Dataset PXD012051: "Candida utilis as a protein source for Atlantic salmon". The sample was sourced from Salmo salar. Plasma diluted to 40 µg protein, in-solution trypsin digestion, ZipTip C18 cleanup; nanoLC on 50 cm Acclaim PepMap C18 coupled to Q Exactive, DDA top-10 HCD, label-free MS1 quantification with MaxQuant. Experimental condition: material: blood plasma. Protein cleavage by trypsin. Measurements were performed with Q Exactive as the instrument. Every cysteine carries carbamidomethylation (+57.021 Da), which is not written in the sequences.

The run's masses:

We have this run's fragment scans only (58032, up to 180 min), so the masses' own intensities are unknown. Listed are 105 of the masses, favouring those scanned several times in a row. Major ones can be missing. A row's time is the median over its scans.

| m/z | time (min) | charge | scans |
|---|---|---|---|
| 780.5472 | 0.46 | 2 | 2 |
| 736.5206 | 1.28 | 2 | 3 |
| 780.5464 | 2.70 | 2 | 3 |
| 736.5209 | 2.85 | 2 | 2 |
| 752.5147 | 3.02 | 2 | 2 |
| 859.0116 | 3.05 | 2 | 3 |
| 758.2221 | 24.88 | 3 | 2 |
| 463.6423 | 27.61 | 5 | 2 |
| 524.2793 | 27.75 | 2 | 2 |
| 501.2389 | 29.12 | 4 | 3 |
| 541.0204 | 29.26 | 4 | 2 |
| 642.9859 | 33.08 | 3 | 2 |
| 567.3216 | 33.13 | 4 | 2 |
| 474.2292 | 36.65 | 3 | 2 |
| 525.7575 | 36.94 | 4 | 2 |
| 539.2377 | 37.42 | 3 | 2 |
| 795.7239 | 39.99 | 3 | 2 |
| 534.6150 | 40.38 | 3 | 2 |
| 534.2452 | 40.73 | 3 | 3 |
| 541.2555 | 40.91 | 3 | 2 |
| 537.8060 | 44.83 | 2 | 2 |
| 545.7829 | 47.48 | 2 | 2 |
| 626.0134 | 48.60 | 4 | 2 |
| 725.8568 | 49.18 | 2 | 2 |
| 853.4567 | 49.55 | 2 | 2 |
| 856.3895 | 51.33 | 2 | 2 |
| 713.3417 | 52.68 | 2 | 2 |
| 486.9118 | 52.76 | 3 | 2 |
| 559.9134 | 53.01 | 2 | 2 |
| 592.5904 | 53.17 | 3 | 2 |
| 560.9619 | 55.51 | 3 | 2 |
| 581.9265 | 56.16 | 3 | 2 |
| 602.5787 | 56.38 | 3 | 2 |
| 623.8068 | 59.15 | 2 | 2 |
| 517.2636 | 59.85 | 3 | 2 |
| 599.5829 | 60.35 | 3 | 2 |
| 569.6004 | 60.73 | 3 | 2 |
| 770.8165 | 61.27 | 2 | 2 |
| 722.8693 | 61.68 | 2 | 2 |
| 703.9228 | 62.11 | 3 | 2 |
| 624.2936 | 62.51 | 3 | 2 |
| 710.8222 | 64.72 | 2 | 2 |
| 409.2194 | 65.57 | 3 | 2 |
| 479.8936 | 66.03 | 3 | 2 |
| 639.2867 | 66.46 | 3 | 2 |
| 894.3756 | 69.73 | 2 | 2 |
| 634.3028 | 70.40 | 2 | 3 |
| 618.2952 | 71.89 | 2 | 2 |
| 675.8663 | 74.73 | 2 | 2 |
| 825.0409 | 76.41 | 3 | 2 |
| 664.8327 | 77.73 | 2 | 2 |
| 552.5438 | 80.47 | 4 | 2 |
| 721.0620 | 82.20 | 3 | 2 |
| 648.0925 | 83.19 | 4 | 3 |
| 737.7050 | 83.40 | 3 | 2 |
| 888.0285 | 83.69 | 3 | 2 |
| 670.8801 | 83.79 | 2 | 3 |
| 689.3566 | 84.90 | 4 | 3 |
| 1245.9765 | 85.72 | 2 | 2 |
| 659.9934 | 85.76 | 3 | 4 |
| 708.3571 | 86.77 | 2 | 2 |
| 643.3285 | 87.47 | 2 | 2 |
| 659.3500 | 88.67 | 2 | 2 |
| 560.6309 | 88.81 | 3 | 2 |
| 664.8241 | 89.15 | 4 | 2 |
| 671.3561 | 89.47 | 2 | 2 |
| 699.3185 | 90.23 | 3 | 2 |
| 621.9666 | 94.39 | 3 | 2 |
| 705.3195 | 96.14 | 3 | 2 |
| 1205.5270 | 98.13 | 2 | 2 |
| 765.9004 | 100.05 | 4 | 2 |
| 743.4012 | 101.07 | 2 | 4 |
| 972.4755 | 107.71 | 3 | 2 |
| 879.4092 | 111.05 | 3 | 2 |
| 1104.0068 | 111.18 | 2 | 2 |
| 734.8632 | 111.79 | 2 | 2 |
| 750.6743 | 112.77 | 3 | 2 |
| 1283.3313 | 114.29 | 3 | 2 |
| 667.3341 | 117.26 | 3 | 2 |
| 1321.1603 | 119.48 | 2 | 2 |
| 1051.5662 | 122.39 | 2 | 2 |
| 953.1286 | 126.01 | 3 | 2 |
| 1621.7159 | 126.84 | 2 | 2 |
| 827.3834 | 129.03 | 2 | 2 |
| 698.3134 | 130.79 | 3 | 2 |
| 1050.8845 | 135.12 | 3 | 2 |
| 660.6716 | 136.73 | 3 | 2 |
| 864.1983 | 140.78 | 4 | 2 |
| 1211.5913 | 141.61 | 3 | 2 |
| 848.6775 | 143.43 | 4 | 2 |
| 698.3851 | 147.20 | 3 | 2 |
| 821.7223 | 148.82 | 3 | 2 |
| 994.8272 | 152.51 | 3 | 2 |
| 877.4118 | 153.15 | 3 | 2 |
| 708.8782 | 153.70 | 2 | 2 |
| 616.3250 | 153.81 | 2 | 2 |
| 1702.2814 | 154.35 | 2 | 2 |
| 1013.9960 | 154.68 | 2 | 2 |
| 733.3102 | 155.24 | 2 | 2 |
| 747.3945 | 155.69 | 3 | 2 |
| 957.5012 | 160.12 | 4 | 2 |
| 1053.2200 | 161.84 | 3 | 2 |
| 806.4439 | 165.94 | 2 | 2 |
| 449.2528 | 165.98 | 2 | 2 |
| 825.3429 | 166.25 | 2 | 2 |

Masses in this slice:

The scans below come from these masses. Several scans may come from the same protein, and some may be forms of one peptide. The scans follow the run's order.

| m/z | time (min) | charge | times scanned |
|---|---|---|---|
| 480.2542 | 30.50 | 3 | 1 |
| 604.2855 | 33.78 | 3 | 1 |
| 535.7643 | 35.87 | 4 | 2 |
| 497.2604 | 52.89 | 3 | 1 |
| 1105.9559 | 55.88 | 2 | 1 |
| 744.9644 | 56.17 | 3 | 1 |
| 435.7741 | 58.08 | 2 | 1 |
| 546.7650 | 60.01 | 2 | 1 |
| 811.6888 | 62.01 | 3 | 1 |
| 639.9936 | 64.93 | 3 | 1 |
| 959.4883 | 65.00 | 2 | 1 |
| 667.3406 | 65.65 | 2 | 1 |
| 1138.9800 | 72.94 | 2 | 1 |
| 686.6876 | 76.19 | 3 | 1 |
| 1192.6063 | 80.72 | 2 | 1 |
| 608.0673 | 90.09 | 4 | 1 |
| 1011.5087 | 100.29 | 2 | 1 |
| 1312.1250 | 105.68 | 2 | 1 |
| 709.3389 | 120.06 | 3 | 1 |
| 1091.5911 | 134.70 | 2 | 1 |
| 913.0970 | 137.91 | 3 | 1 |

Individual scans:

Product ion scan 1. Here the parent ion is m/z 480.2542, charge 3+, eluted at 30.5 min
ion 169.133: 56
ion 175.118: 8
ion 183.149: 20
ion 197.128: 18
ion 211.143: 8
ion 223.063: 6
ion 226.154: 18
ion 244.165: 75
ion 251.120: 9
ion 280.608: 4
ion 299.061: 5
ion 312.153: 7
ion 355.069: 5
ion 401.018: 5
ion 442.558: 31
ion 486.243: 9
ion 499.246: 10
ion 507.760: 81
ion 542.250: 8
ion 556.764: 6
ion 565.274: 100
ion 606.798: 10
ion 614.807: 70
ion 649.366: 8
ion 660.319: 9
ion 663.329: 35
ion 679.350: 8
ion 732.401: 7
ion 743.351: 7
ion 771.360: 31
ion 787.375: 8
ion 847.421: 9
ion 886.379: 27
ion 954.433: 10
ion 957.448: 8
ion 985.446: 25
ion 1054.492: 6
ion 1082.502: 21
ID: LPVDARPCTGQPK
P(correct): 0.99
Close rivals: none close
Protein: Protein AMBP (LOC100136563, A0A1S3LTS1)
Fragment annotation:
y10 2+: 565.27
y9 2+: 507.76
y2: 244.17
y11 2+: 614.81
int. PV-CO: 169.13
y12 2+: 663.33
y12 3+: 442.56
a2: 183.15
y2-H2O: 226.15
int. PV: 197.13
y9-NH3 2+: 499.25
y7: 787.38
b2: 211.14
b7-NH3: 732.40
int. PVD: 312.15
y10-NH3 2+: 556.76

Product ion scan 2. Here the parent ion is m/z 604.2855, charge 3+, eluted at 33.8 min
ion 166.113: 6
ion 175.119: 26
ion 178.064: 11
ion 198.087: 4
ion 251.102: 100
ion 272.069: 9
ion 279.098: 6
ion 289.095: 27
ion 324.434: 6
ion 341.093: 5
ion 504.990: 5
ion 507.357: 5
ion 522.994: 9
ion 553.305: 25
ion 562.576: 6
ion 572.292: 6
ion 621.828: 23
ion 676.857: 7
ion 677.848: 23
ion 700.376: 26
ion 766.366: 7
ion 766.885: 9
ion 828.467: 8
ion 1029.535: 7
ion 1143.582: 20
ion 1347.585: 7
ID: DYCQVNSNKFYSKR selected as M+2
P(correct): 0.95
Close rivals: none close
Protein: Protein AMBP (LOC100136563, A0A1S3LTS1)
Fragment annotation:
a2: 251.10
int. CQ: 289.10
y1: 175.12
y5: 700.38
y4: 553.31
y10 2+: 621.83
y9: 1143.58
y6: 828.47
y11-H2O 2+: 676.86
y8: 1029.54
y9 2+: 572.29
b2: 279.10

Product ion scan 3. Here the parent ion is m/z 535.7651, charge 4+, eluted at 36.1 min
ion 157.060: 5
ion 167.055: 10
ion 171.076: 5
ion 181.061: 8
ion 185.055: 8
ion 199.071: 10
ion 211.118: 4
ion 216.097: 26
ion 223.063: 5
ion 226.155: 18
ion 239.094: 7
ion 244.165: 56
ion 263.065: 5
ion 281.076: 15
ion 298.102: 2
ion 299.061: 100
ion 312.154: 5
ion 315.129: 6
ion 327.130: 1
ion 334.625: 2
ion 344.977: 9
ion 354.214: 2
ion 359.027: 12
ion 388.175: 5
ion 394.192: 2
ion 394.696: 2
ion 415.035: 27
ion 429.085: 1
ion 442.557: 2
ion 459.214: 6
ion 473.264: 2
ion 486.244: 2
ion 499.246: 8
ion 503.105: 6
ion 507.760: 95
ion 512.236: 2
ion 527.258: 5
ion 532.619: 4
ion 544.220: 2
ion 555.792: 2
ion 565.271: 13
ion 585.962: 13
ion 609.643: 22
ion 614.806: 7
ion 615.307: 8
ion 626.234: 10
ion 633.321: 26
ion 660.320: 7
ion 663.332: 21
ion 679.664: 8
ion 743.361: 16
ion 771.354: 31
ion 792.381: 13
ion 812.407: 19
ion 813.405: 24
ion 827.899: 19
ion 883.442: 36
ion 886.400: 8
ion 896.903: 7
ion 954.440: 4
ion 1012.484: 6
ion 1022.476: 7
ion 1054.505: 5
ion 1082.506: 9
Against scan 1, this peptide measures about 701.29 Da heavier. Recurring here: that scan's y2, y9 2+, y10 2+, y11 2+, y12 2+ and y12 3+.
ID: NEAACRLPVDARPCTGQPK
P(correct): 0.90
Close rivals: none close
Protein: Protein AMBP (LOC100136563, A0A1S3LTS1)
Fragment annotation:
y9 2+: 507.76
y2: 244.17
a2: 216.10
y12 2+: 663.33
y2-H2O: 226.16
y10 2+: 565.27
y9-NH3 2+: 499.25
y11 2+ isotope: 615.31
y11 2+: 614.81
b3: 315.13
int. AACR: 459.21
int. ACR: 388.18
int. PVD: 312.15
y12 3+: 442.56
b3-NH3: 298.10
y3-H2O: 354.21
y7 2+: 394.19

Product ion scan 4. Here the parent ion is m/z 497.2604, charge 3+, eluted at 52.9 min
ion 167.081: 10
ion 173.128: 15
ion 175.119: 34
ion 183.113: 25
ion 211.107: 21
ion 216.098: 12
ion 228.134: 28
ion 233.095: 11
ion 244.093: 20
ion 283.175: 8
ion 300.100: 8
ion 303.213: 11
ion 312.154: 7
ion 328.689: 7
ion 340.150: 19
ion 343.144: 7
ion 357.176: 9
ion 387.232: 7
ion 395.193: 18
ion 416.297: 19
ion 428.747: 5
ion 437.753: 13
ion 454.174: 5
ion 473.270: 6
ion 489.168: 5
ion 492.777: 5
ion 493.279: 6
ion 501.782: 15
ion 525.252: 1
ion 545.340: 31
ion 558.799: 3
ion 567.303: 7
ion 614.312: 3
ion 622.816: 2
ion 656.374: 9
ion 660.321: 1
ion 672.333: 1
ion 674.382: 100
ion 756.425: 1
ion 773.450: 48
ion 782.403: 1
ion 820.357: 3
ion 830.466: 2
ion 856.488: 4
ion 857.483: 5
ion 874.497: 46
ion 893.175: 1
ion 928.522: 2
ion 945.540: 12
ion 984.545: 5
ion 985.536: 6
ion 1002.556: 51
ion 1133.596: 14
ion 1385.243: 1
ID: LNEMGATVEELKR
P(correct): 0.99
Close rivals: none close
Protein: Heavy metal-binding protein HIP isoform X1 (LOC123743801, A0ABM3F4X4)
Fragment annotation:
y5: 674.38
y9: 1002.56
y6: 773.45
y7: 874.50
y1: 175.12
y4: 545.34
b2: 228.13
b2-NH3: 211.11
int. NE: 244.09
y3: 416.30
b3-NH3: 340.15
y9 2+: 501.78
y10: 1133.60
y7 2+: 437.75
int. NE-CO: 216.10
y8: 945.54
y2: 303.21
y5-H2O: 656.37
b3: 357.18
y6 2+: 387.23
y5-H2O 2+: 328.69
y10 2+: 567.30
y9-NH3: 985.54
y9-H2O 2+ isotope: 493.28
y8 2+: 473.27
y7-H2O 2+: 428.75
y9-H2O 2+: 492.78
y9-H2O: 984.55
y7-H2O: 856.49
y11-H2O 2+: 622.82
y6-NH3: 756.43

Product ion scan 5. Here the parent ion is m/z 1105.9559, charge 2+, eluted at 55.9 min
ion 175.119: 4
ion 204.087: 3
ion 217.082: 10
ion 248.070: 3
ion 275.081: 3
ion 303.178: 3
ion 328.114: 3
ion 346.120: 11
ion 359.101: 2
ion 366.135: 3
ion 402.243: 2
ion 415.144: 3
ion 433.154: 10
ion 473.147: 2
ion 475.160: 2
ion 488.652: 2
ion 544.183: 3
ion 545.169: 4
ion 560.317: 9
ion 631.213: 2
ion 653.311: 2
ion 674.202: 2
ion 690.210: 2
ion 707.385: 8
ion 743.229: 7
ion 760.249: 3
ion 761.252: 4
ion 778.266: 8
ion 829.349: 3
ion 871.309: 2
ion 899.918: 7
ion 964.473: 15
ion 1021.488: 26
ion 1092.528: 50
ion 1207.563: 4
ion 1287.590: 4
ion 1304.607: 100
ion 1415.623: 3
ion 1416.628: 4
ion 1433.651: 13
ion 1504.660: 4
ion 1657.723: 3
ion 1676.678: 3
ID: SEESCNAEPDAGPCFGTVQR
P(correct): 0.99
Close rivals: none close
Protein: Protein AMBP (LOC100136563, A0A1S3LTS1)
Fragment annotation:
y12: 1304.61
y10: 1092.53
y9: 1021.49
y8: 964.47
y13: 1433.65
b3: 346.12
b2: 217.08
b4: 433.15
y5: 560.32
b7: 778.27
y6: 707.39
y11: 1207.56
y1: 175.12
b7-NH3: 761.25
y13-NH3: 1416.63
y12-NH3: 1287.59
int. CN: 275.08
y13-H2O: 1415.62
b3-H2O: 328.11
b4-H2O: 415.14
int. SC: 248.07
y2: 303.18
b7-H2O: 760.25
b6-NH3: 690.21
y3: 402.24
int. CNAE: 475.16

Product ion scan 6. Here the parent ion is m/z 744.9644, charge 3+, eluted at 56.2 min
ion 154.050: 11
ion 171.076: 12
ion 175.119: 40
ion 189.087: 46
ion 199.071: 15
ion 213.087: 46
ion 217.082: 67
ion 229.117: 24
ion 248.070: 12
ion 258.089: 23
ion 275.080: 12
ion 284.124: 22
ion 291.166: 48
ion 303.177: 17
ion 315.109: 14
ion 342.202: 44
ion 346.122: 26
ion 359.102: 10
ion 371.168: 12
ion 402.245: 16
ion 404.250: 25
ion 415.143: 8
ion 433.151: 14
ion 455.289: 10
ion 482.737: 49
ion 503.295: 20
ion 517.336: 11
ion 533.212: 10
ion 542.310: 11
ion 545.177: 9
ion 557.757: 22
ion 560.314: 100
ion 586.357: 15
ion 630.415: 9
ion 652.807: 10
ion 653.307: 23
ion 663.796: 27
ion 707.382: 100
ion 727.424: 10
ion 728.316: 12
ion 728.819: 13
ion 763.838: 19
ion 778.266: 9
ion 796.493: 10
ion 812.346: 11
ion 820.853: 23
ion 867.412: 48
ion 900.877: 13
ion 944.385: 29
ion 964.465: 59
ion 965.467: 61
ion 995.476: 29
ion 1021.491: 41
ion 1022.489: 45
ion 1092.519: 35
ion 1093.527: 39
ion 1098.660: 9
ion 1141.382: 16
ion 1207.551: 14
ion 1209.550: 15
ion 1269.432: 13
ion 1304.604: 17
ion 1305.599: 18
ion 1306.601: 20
Against scan 5, the neutral mass is about 21.97 Da heavier. The peaks in common include that scan's y3, y5, y6, y8, y9, y10, y11 and y12.
ID: SEESCNAEPDAGPCFGTVQR, carrying a sodium ion in place of a proton (+21.982 Da) at an undetermined site
P(correct): 0.90
Close rivals: none close
Protein: Protein AMBP (LOC100136563, A0A1S3LTS1)
Fragment annotation:
y5: 560.31
y6: 707.38
b2: 217.08
y8 isotope: 965.47
y8: 964.47
y8 2+: 482.74
y7: 867.41
a2: 189.09
int. PD: 213.09
y9 isotope: 1022.49
y9: 1021.49
y1: 175.12
y10 isotope: 1093.53
y10: 1092.52
y17 2+: 944.39
b3: 346.12
y15 2+: 820.85
int. PC: 258.09
int. PDA: 284.12
y12 2nd isotope: 1306.60
y4: 503.30
y14 2+: 763.84
y12 isotope: 1305.60
y12: 1304.60
y2: 303.18
b10: 1141.38
y3: 402.25
b2-H2O: 199.07
y11: 1207.55
b4: 433.15
y16 2+: 900.88
y13 2+ isotope: 728.82
b12: 1269.43
y13 2+: 728.32
int. CN: 275.08
int. SC: 248.07
y15-NH3 2+: 812.35
y5-H2O: 542.31
y12 2+: 652.81
b7: 778.27
b4-H2O: 415.14

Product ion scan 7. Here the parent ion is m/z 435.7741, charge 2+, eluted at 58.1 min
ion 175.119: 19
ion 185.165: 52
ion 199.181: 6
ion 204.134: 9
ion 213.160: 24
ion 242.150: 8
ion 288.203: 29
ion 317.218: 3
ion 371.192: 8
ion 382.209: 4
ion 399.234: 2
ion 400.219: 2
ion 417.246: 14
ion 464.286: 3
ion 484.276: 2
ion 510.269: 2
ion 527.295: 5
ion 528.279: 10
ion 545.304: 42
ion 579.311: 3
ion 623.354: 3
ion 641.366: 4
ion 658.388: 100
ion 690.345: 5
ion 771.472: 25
ID: VLLQELR
P(correct): 0.99
Close rivals: none close
Protein: Heavy metal-binding protein HIP isoform X1 (LOC123743801, A0ABM3F4X4)
Fragment annotation:
y5: 658.39
a2: 185.17
y4: 545.30
y2: 288.20
y6: 771.47
b2: 213.16
y1: 175.12
y3: 417.25
y4-NH3: 528.28
int. LQE: 371.19
int. LQ: 242.15
y4-H2O: 527.30
y5-NH3: 641.37
y3-NH3: 400.22
y3-H2O: 399.23
int. LLQE: 484.28

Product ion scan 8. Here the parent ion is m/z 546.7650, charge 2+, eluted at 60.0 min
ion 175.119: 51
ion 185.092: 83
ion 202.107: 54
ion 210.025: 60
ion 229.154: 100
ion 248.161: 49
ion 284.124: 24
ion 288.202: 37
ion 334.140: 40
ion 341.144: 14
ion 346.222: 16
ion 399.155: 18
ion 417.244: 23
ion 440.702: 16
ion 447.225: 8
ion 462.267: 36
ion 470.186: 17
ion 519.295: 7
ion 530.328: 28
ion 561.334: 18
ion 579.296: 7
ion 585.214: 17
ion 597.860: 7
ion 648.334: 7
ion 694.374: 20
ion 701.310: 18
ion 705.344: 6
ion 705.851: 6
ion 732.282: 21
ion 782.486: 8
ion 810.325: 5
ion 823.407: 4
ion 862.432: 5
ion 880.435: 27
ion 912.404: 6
ID: DPGEGEFLKT
P(correct): 0.99
Close rivals: none close
Protein: Protein AMBP (LOC100136563, A0A1S3LTS1)
Fragment annotation:
a2: 185.09
y2: 248.16
int. GEF: 334.14
y8: 880.44
int. PGE: 284.12
b7: 732.28
y6: 694.37
b4: 399.16
int. PGEGE: 470.19
b6: 585.21
int. PGEG: 341.14
int. GEFL: 447.23
y8-H2O: 862.43
y7: 823.41

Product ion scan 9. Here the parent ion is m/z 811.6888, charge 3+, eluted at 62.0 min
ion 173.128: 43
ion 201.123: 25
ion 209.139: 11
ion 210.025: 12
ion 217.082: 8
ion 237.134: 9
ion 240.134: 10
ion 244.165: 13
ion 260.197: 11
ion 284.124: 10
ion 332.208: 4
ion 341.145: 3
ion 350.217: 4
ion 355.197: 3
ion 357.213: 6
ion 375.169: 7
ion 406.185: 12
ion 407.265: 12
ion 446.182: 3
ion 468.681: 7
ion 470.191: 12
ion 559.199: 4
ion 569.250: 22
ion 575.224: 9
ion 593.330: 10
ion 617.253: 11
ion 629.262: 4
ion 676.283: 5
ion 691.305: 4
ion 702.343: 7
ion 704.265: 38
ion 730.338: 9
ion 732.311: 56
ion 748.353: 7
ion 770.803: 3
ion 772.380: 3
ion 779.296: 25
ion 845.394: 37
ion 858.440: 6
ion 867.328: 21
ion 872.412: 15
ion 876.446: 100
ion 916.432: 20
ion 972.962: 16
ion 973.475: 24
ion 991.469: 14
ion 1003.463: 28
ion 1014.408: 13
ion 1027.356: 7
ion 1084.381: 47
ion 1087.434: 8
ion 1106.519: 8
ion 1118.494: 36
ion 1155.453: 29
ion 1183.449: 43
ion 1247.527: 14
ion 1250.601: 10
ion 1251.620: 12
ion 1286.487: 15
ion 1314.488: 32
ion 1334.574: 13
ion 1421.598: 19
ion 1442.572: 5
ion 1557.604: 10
ID: RECEEYCGVMKDPGEGEFLK
P(correct): 0.99
Close rivals: none close
Protein: Protein AMBP (LOC100136563, A0A1S3LTS1)
Fragment annotation:
y8: 876.45
b8: 1084.38
b9: 1183.45
b5: 704.27
b10: 1314.49
a9: 1155.45
b6: 867.33
a10: 1286.49
y9: 991.47
y3: 407.27
int. PGEGEF: 617.25
y2: 260.20
y5: 593.33
y11: 1250.60
int. PGE: 284.12
b12: 1557.60
b4: 575.22
b18 2+: 1087.43
b7: 1027.36
int. MKD: 375.17
y8-H2O: 858.44
b11: 1442.57
int. PGEG: 341.15
b12-NH3 2+: 770.80
b3: 446.18

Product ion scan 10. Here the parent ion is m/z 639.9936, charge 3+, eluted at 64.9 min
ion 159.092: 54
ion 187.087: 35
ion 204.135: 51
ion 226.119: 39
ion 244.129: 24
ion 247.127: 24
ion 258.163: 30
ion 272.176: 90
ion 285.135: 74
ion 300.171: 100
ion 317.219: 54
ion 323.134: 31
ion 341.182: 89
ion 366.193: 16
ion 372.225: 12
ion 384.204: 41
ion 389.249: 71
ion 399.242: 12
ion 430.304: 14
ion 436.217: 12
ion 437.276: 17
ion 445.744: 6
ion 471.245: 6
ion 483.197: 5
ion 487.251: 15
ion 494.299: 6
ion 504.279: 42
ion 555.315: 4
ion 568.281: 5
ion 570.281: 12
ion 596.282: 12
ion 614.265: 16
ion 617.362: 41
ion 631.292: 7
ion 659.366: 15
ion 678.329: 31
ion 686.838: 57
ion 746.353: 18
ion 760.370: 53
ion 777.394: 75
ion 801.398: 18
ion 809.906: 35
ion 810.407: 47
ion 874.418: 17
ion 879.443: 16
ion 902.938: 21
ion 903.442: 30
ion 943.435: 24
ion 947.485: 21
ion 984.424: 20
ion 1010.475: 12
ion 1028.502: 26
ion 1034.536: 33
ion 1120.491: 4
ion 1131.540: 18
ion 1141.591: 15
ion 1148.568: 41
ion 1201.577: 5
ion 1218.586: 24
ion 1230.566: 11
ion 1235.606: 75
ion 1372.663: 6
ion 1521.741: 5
ID: IWVFHSNSGLCLDNKK
P(correct): 0.99
Close rivals: none close
Protein: Protein AMBP (LOC100136563, A0A1S3LTS1)
Fragment annotation:
b2: 300.17
a2: 272.18
y6: 777.39
y11: 1235.61
int. FH: 285.14
y3: 389.25
y12 2+: 686.84
imm W: 159.09
y13 2+: 760.37
y14 2+ isotope: 810.41
y4: 504.28
y5: 617.36
int. VFH: 384.20
y10: 1148.57
y14 2+: 809.91
y9: 1034.54
y12-NH3 2+: 678.33
y15 2+ isotope: 903.44
b9: 1028.50
y11-NH3: 1218.59
y4-NH3 2+: 244.13
y15 2+: 902.94
y8: 947.49
y14-NH3 2+: 801.40
y10-NH3: 1131.54
y4-NH3: 487.25
b10: 1141.59
int. WVFH: 570.28
b3: 399.24
y3-NH3: 372.23
b9-H2O: 1010.48
y12: 1372.66
y7 2+: 445.74

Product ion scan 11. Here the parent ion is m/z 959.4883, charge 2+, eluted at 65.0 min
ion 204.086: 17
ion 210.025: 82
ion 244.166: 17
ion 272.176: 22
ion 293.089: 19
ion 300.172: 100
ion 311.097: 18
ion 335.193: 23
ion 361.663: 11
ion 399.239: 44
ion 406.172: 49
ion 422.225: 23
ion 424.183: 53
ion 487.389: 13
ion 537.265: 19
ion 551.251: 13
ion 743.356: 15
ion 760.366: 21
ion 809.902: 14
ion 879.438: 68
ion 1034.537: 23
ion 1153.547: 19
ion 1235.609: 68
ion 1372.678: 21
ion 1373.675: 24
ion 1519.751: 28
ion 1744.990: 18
Same neutral mass as scan 10, at another charge and at about the same time. The peaks in common include scan 10's b2, b3, y9, y11, y12, y13 2+ and y14 2+.
ID: IWVFHSNSGLCLDNKK
P(correct): 0.90
Close rivals: none close
Protein: Protein AMBP (LOC100136563, A0A1S3LTS1)
Fragment annotation:
b2: 300.17
y11: 1235.61
b3: 399.24
y13: 1519.75
y12 isotope: 1373.68
y9: 1034.54
a2: 272.18
y13 2+: 760.37
y12: 1372.68
y14 2+: 809.90

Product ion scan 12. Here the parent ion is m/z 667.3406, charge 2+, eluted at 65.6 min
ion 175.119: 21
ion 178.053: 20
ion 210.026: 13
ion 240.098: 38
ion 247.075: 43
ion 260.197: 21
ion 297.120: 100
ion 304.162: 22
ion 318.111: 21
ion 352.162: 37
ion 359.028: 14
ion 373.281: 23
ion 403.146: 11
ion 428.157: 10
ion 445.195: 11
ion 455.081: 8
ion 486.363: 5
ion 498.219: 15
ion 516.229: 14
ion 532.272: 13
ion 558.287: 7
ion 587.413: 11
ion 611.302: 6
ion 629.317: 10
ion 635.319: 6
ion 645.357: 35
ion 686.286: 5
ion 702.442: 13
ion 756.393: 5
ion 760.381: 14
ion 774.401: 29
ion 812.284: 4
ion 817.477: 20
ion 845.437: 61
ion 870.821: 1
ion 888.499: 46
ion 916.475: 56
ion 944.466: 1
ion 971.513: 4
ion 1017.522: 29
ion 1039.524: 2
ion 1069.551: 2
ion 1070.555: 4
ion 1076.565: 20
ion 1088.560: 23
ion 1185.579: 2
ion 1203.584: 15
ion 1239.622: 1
ID: EQGMADDTIIIK
P(correct): 0.90
Close rivals: none close
Protein: Protein AMBP (LOC100136563, A0A1S3LTS1)
Fragment annotation:
b3-H2O: 297.12
y8: 888.50
b2-H2O: 240.10
y3: 373.28
y2: 260.20
y10: 1076.57
y7: 817.48
y6: 702.44
y5: 587.41
int. DDTI: 445.20
int. ADDT: 403.15
b4-H2O: 428.16
y4: 486.36
Probably co-isolated: MDATAAELVEER [z=2] - y1 175.12, b2 247.08, y2 304.16, b3 318.11, y4 532.27, y5 645.36, y6 774.40, y7 845.44, y8 916.48, y9 1017.52, y10 1088.56, y11 1203.58

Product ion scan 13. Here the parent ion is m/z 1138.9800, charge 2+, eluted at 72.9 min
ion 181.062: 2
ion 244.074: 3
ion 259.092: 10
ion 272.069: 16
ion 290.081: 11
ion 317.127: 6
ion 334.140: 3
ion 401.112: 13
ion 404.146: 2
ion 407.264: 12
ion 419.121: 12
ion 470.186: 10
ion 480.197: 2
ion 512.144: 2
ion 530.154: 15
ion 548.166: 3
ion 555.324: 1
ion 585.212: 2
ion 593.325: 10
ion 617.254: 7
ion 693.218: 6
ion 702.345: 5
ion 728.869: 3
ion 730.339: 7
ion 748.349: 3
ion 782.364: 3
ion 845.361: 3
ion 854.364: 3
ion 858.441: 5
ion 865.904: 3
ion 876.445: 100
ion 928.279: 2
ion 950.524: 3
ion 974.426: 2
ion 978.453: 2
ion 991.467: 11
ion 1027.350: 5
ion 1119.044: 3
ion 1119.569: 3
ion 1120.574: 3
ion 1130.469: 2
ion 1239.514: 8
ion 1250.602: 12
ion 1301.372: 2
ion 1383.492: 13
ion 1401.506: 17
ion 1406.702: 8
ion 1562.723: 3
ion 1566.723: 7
Relative to scan 9, the neutral mass is about 156.10 Da lighter. Recurring here: that scan's y3, y5, y8, y9 and y11. Shifted by that mass: that scan's b3 to 290.08 (b2 here), b4 to 419.12 (b3 here), b5 to 548.17 (b4 here), b8 to 928.28 (b7 here), b9 to 1027.35 (b8 here).
ID: ECEEYCGVMKDPGEGEFLK
P(correct): 0.99
Close rivals: none close
Protein: Protein AMBP (LOC100136563, A0A1S3LTS1)
Fragment annotation:
y8: 876.45
b11: 1401.51
b2-H2O: 272.07
b4-H2O: 530.15
b11-H2O: 1383.49
b3-H2O: 401.11
y11: 1250.60
b3: 419.12
y3: 407.26
b2: 290.08
y9: 991.47
y5: 593.33
int. PGEGE: 470.19
int. EE: 259.09
y13: 1406.70
y14: 1566.72
int. PGEGEF: 617.25
b5-H2O: 693.22
int. CGV: 317.13
y8-H2O: 858.44
b8: 1027.35
int. GEF: 334.14
b4: 548.17
y10 isotope: 1120.57
y10: 1119.57
b7: 928.28
parent-NH3 2+: 1130.47

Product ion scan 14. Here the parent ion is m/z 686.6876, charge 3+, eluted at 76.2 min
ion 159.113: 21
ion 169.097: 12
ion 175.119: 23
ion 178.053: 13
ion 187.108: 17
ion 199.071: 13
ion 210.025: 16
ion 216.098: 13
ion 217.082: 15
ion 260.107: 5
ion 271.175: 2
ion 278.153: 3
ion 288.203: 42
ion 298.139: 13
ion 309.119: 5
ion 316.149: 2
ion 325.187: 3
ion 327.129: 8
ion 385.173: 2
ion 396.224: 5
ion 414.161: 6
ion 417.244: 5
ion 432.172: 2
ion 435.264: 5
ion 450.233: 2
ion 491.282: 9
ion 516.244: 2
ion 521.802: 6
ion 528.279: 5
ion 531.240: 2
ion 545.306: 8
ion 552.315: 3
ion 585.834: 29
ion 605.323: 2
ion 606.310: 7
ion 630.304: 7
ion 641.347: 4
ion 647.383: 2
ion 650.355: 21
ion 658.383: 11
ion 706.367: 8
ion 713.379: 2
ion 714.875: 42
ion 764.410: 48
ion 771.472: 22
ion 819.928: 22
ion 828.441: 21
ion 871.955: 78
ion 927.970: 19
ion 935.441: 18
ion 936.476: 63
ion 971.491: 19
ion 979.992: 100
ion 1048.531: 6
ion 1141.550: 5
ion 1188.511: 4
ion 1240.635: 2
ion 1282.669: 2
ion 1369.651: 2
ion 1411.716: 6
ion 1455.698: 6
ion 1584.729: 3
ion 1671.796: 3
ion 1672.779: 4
ID: VSESQVEEQRDLLQELR
P(correct): 0.99
Close rivals: none close
Protein: Heavy metal-binding protein HIP isoform X1 (LOC123743801, A0ABM3F4X4)
Fragment annotation:
y16 2+: 979.99
y14 2+: 871.96
y15 2+: 936.48
y12 2+: 764.41
y2: 288.20
y11 2+: 714.88
y9 2+: 585.83
y1: 175.12
y6: 771.47
y13-NH3 2+: 819.93
y10 2+: 650.36
a2: 159.11
y13 2+: 828.44
y15-NH3 2+: 927.97
b2: 187.11
int. SE: 217.08
int. SE-H2O: 199.07
int. SQ: 216.10
b3-H2O: 298.14
b2-H2O: 169.10
y5: 658.38
y4: 545.31
y11-NH3 2+: 706.37
b6: 630.30
y11-NH3: 1411.72
y8 2+: 521.80
y4-NH3: 528.28
y3: 417.24
y10-H2O 2+: 641.35
b3: 316.15
y2-NH3: 271.18
y10-NH3: 1282.67
b5: 531.24
int. SESQ: 432.17
b4-H2O: 385.17

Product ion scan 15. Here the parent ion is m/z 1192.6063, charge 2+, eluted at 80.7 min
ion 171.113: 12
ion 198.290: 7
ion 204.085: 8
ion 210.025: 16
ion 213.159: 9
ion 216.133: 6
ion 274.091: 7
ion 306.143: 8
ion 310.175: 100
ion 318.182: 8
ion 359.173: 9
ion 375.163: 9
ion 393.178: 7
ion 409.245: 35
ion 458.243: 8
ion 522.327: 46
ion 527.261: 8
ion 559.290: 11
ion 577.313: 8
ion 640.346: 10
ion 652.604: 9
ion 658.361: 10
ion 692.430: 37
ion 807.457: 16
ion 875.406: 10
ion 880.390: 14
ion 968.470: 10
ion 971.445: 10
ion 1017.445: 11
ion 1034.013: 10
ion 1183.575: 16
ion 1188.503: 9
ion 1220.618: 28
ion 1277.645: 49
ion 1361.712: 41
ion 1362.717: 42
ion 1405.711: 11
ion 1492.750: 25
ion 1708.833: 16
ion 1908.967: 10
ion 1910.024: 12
ID: VAFSASLSESKGPNSDDGILVYK
P(correct): 0.99
Close rivals: none close
Protein: Heavy metal-binding protein HIP isoform X1 (LOC123743801, A0ABM3F4X4)
Fragment annotation:
y2: 310.18
y12: 1277.65
y4: 522.33
y6: 692.43
y3: 409.25
y11: 1220.62
y14: 1492.75
y7: 807.46
parent-H2O 2+: 1183.58
y16: 1708.83
b2: 171.11
y13: 1405.71
y18: 1908.97
b18 2+: 875.41
y20 2+: 1034.01
b7-H2O: 658.36
int. LV: 213.16
b5-H2O: 458.24
b3: 318.18
int. AFS: 306.14
int. FSAS: 393.18
int. SK: 216.13

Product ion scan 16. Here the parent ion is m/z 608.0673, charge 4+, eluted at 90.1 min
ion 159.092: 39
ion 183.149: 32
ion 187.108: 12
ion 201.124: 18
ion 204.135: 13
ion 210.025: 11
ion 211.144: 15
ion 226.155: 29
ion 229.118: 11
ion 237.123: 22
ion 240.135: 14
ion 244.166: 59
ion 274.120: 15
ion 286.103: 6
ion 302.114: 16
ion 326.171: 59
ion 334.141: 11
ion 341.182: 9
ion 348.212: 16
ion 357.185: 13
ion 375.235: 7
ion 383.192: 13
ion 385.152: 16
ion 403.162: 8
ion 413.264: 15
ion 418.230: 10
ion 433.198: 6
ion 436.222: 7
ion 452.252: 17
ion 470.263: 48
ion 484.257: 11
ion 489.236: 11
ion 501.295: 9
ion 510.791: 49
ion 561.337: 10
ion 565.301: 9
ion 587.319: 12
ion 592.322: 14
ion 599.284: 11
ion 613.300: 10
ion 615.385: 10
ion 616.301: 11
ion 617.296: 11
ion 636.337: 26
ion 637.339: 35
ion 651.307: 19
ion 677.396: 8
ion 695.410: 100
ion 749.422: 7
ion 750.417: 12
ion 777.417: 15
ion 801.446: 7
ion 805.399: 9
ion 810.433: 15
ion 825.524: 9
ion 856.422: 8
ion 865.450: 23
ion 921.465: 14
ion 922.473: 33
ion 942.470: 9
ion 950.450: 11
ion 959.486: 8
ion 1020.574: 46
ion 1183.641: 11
ID: QKFETPLDWTYPLDPKPEPK
P(correct): 0.90
Close rivals: none close
Protein: Zona pellucida sperm-binding protein 3 (LOC100380781, A0A1S3KPB9)
Fragment annotation:
y6: 695.41
int. PLD: 326.17
y2: 244.17
y9 2+: 510.79
y4: 470.26
y9: 1020.57
imm W: 159.09
int. PL-CO: 183.15
y2-H2O: 226.16
int. LD-CO: 201.12
y4-H2O: 452.25
y6 2+: 348.21
int. DW: 302.11
int. DWT-H2O: 385.15
int. DW-CO: 274.12
y7: 810.43
int. PL: 211.14
y10 2+: 592.32
b2-NH3: 240.14
b6-H2O 2+: 357.19
y3 2+: 187.11
y10: 1183.64
int. YPLD: 489.24
b5-NH3: 617.30
int. LD: 229.12
int. PLDWT: 613.30
int. DPK: 341.18
b8: 959.49
int. DWT: 403.16
y6-H2O: 677.40

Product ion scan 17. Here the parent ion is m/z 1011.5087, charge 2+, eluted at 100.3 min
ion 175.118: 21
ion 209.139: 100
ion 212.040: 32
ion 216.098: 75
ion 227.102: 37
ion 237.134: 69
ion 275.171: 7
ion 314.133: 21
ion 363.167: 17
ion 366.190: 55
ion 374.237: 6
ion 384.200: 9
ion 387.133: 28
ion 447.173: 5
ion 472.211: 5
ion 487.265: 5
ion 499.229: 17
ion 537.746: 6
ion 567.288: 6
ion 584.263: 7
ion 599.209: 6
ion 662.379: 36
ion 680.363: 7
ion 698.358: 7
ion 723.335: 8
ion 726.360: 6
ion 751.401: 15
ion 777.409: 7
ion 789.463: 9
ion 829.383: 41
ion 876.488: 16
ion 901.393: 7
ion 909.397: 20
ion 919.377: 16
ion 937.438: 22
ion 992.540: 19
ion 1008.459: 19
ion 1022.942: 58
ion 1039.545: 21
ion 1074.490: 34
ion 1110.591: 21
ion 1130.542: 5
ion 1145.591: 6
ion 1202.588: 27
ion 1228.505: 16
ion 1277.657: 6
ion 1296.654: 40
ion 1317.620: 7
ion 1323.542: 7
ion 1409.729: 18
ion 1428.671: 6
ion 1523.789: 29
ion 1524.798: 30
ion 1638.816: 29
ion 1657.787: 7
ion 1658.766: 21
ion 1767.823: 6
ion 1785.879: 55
ID: HVFN(+0.98)NIGEAYSPVTGIFR
P(correct): 0.98
Close rivals: none close
Protein: Heavy metal-binding protein HIP isoform X1 (LOC123743801, A0ABM3F4X4)
Fragment annotation:
a2: 209.14
b2: 237.13
b3-H2O: 366.19
y16: 1785.88
y12: 1296.65
y14 isotope: 1524.80
y14: 1523.79
y15: 1638.82
y9: 1039.55
y10: 1110.59
y1: 175.12
y13: 1409.73
b4: 499.23
y8: 876.49
y7: 789.46
b3: 384.20
a6: 698.36
b6: 726.36

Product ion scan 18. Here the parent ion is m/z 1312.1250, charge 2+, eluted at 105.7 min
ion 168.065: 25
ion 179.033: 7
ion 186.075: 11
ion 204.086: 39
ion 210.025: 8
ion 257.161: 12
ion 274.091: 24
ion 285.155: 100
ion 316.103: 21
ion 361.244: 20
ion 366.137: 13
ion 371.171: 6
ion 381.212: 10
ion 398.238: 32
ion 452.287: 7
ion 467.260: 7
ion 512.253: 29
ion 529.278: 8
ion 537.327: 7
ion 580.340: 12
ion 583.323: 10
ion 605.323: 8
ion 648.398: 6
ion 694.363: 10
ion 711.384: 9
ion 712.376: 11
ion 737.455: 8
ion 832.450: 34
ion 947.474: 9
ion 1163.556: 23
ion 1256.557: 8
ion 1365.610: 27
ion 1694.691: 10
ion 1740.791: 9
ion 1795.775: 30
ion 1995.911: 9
ID: NGLLMVTVTDDVSDSEDGGSNGVTLK
P(correct): 0.90
Close rivals: none close
Protein: Heavy metal-binding protein HIP isoform X1 (LOC123743801, A0ABM3F4X4)
Fragment annotation:
b3: 285.16
y9: 832.45
b4: 398.24
y18: 1795.78
b5-NH3: 512.25
y14: 1365.61
y12: 1163.56
y3: 361.24
a3: 257.16
b4-NH3: 381.21
y10: 947.47
b7-H2O: 711.38
b5: 529.28

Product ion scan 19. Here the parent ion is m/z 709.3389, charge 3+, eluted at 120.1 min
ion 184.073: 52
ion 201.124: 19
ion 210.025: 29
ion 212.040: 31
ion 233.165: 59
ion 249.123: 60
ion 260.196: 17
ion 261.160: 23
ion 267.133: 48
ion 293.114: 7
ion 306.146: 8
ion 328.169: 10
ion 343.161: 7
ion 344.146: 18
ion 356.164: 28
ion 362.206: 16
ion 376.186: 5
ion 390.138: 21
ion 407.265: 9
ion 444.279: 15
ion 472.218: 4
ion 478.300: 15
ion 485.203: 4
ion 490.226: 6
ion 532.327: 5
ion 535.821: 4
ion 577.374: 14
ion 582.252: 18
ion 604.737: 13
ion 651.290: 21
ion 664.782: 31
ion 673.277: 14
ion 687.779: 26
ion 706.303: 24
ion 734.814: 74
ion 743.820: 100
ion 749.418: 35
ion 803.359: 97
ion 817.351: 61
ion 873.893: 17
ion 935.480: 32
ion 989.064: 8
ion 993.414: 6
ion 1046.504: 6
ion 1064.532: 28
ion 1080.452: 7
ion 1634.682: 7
ID: IFDDNNHHSTFTGFLLFT
P(correct): 0.99
Close rivals: none close
Protein: Heavy metal-binding protein HIP isoform X1 (LOC123743801, A0ABM3F4X4)
Fragment annotation:
b13 2+: 743.82
b13-H2O 2+: 734.81
b14 2+: 817.35
y2-H2O: 249.12
a2: 233.17
y2: 267.13
b11 2+: 664.78
b12-H2O 2+: 706.30
b2: 261.16
b10-H2O 2+: 582.25
b15 2+: 873.89
y3-H2O: 362.21
int. FTG: 306.15
b9: 1080.45
b8: 993.41
b3: 376.19

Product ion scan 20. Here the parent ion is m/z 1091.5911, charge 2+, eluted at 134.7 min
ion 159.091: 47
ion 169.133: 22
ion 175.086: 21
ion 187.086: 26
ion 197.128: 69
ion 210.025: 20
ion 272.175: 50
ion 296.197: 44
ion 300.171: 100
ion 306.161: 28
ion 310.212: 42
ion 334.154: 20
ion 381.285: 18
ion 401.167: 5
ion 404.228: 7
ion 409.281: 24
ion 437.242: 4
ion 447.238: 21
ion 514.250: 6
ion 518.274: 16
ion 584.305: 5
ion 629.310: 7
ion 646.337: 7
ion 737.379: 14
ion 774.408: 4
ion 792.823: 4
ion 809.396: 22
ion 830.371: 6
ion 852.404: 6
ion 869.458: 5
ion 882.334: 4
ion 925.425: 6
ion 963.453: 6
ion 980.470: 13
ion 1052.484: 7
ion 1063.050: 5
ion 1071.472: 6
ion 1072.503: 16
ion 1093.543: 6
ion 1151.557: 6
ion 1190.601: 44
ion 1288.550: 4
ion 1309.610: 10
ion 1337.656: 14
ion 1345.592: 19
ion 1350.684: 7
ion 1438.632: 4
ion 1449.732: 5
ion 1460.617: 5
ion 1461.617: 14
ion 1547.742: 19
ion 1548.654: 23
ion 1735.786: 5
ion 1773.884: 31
ID: VPVLPEPLFPIQDNFDLTK
P(correct): 0.99
Close rivals: none close
Protein: Protein AMBP (LOC100136563, A0A1S3LTS1)
Fragment annotation:
b2: 197.13
y10: 1190.60
b3: 296.20
int. PVL: 310.21
y15: 1773.88
b4: 409.28
a2: 169.13
a4: 381.29
y6: 737.38
y11: 1337.66
y8: 980.47
y8-NH3: 963.45
y7: 852.40
y9: 1093.54
int. PEPLF: 584.31
y13 2+: 774.41

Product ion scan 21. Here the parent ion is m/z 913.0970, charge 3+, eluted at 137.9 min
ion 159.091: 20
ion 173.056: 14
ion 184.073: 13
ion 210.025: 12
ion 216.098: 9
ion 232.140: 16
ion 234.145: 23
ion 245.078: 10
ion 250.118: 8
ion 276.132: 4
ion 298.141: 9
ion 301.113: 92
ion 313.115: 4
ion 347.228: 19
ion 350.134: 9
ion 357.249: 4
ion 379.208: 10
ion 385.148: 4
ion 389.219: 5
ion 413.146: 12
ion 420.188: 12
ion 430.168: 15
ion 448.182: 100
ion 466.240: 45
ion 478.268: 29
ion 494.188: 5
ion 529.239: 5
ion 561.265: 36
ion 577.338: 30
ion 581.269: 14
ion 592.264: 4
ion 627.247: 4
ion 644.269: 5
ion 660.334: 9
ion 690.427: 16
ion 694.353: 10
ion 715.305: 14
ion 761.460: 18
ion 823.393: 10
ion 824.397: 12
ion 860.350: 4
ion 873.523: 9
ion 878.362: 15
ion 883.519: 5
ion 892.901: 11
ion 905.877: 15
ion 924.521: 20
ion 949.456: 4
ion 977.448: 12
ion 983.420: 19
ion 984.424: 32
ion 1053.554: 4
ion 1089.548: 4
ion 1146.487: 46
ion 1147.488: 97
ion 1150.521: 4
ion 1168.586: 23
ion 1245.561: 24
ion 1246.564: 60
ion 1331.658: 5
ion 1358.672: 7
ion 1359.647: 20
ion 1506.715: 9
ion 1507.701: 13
ID: WGADVDAYVVDTNYDEYAIVMLSK
P(correct): 0.99
Close rivals: none close
Protein: Protein AMBP (LOC100136563, A0A1S3LTS1)
Fragment annotation:
y5: 577.34
y4: 478.27
y10: 1168.59
y2: 234.15
imm W: 159.09
y8: 924.52
y3: 347.23
y7: 761.46
y6: 690.43
b8: 878.36
b4: 430.17
b7: 715.31
b9: 977.45
int. DAY: 350.13
int. DTNY: 494.19
y11: 1331.66
b5: 529.24
b6: 644.27
y9: 1053.55
b8-H2O: 860.35

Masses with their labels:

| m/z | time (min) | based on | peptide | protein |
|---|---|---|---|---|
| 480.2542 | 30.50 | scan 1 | LPVDARPCTGQPK | Protein AMBP (A0A1S3LTS1) |
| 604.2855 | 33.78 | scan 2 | DYCQVNSNKFYSKR selected as M+2 | Protein AMBP (A0A1S3LTS1) |
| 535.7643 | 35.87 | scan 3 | NEAACRLPVDARPCTGQPK | Protein AMBP (A0A1S3LTS1) |
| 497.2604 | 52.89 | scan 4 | LNEMGATVEELKR | Heavy metal-binding protein HIP isoform X1 (A0ABM3F4X4) |
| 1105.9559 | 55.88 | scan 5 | SEESCNAEPDAGPCFGTVQR | Protein AMBP (A0A1S3LTS1) |
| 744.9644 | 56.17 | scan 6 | SEESCNAEPDAGPCFGTVQR and a sodium ion in place of a proton (+21.982 Da), position not fixed by the fragments | Protein AMBP (A0A1S3LTS1) |
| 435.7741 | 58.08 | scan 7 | VLLQELR | Heavy metal-binding protein HIP isoform X1 (A0ABM3F4X4) |
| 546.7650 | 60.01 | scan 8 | DPGEGEFLKT | Protein AMBP (A0A1S3LTS1) |
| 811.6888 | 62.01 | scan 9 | RECEEYCGVMKDPGEGEFLK | Protein AMBP (A0A1S3LTS1) |
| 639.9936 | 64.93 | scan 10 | IWVFHSNSGLCLDNKK | Protein AMBP (A0A1S3LTS1) |
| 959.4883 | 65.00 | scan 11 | IWVFHSNSGLCLDNKK | Protein AMBP (A0A1S3LTS1) |
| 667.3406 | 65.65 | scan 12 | EQGMADDTIIIK | Protein AMBP (A0A1S3LTS1) |
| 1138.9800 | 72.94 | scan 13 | ECEEYCGVMKDPGEGEFLK | Protein AMBP (A0A1S3LTS1) |
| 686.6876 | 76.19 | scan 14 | VSESQVEEQRDLLQELR | Heavy metal-binding protein HIP isoform X1 (A0ABM3F4X4) |
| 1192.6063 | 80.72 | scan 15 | VAFSASLSESKGPNSDDGILVYK | Heavy metal-binding protein HIP isoform X1 (A0ABM3F4X4) |
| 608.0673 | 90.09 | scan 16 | QKFETPLDWTYPLDPKPEPK | Zona pellucida sperm-binding protein 3 (A0A1S3KPB9) |
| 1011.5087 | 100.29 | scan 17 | HVFN(+0.98)NIGEAYSPVTGIFR | Heavy metal-binding protein HIP isoform X1 (A0ABM3F4X4) |
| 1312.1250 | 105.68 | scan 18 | NGLLMVTVTDDVSDSEDGGSNGVTLK | Heavy metal-binding protein HIP isoform X1 (A0ABM3F4X4) |
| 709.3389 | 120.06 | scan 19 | IFDDNNHHSTFTGFLLFT | Heavy metal-binding protein HIP isoform X1 (A0ABM3F4X4) |
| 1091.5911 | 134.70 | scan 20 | VPVLPEPLFPIQDNFDLTK | Protein AMBP (A0A1S3LTS1) |
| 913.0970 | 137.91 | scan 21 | WGADVDAYVVDTNYDEYAIVMLSK | Protein AMBP (A0A1S3LTS1) |

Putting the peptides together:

- Scans 1, 2, 3, 5, 6, 8, 9, 10, 11, 12, 13, 20 and 21: 11 peptides of Protein AMBP (LOC100136563, A0A1S3LTS1). These scans cover residues 20-38, 113-136, 170-181, 231-250 and 287-355 of its 356 residues.
- Scans 4, 7, 14, 15, 17, 18 and 19: 7 peptides of Heavy metal-binding protein HIP isoform X1 (LOC123743801, A0ABM3F4X4). These scans cover residues 39-55, 77-83, 121-133, 141-181, 209-234 and 251-268 of its 268 residues.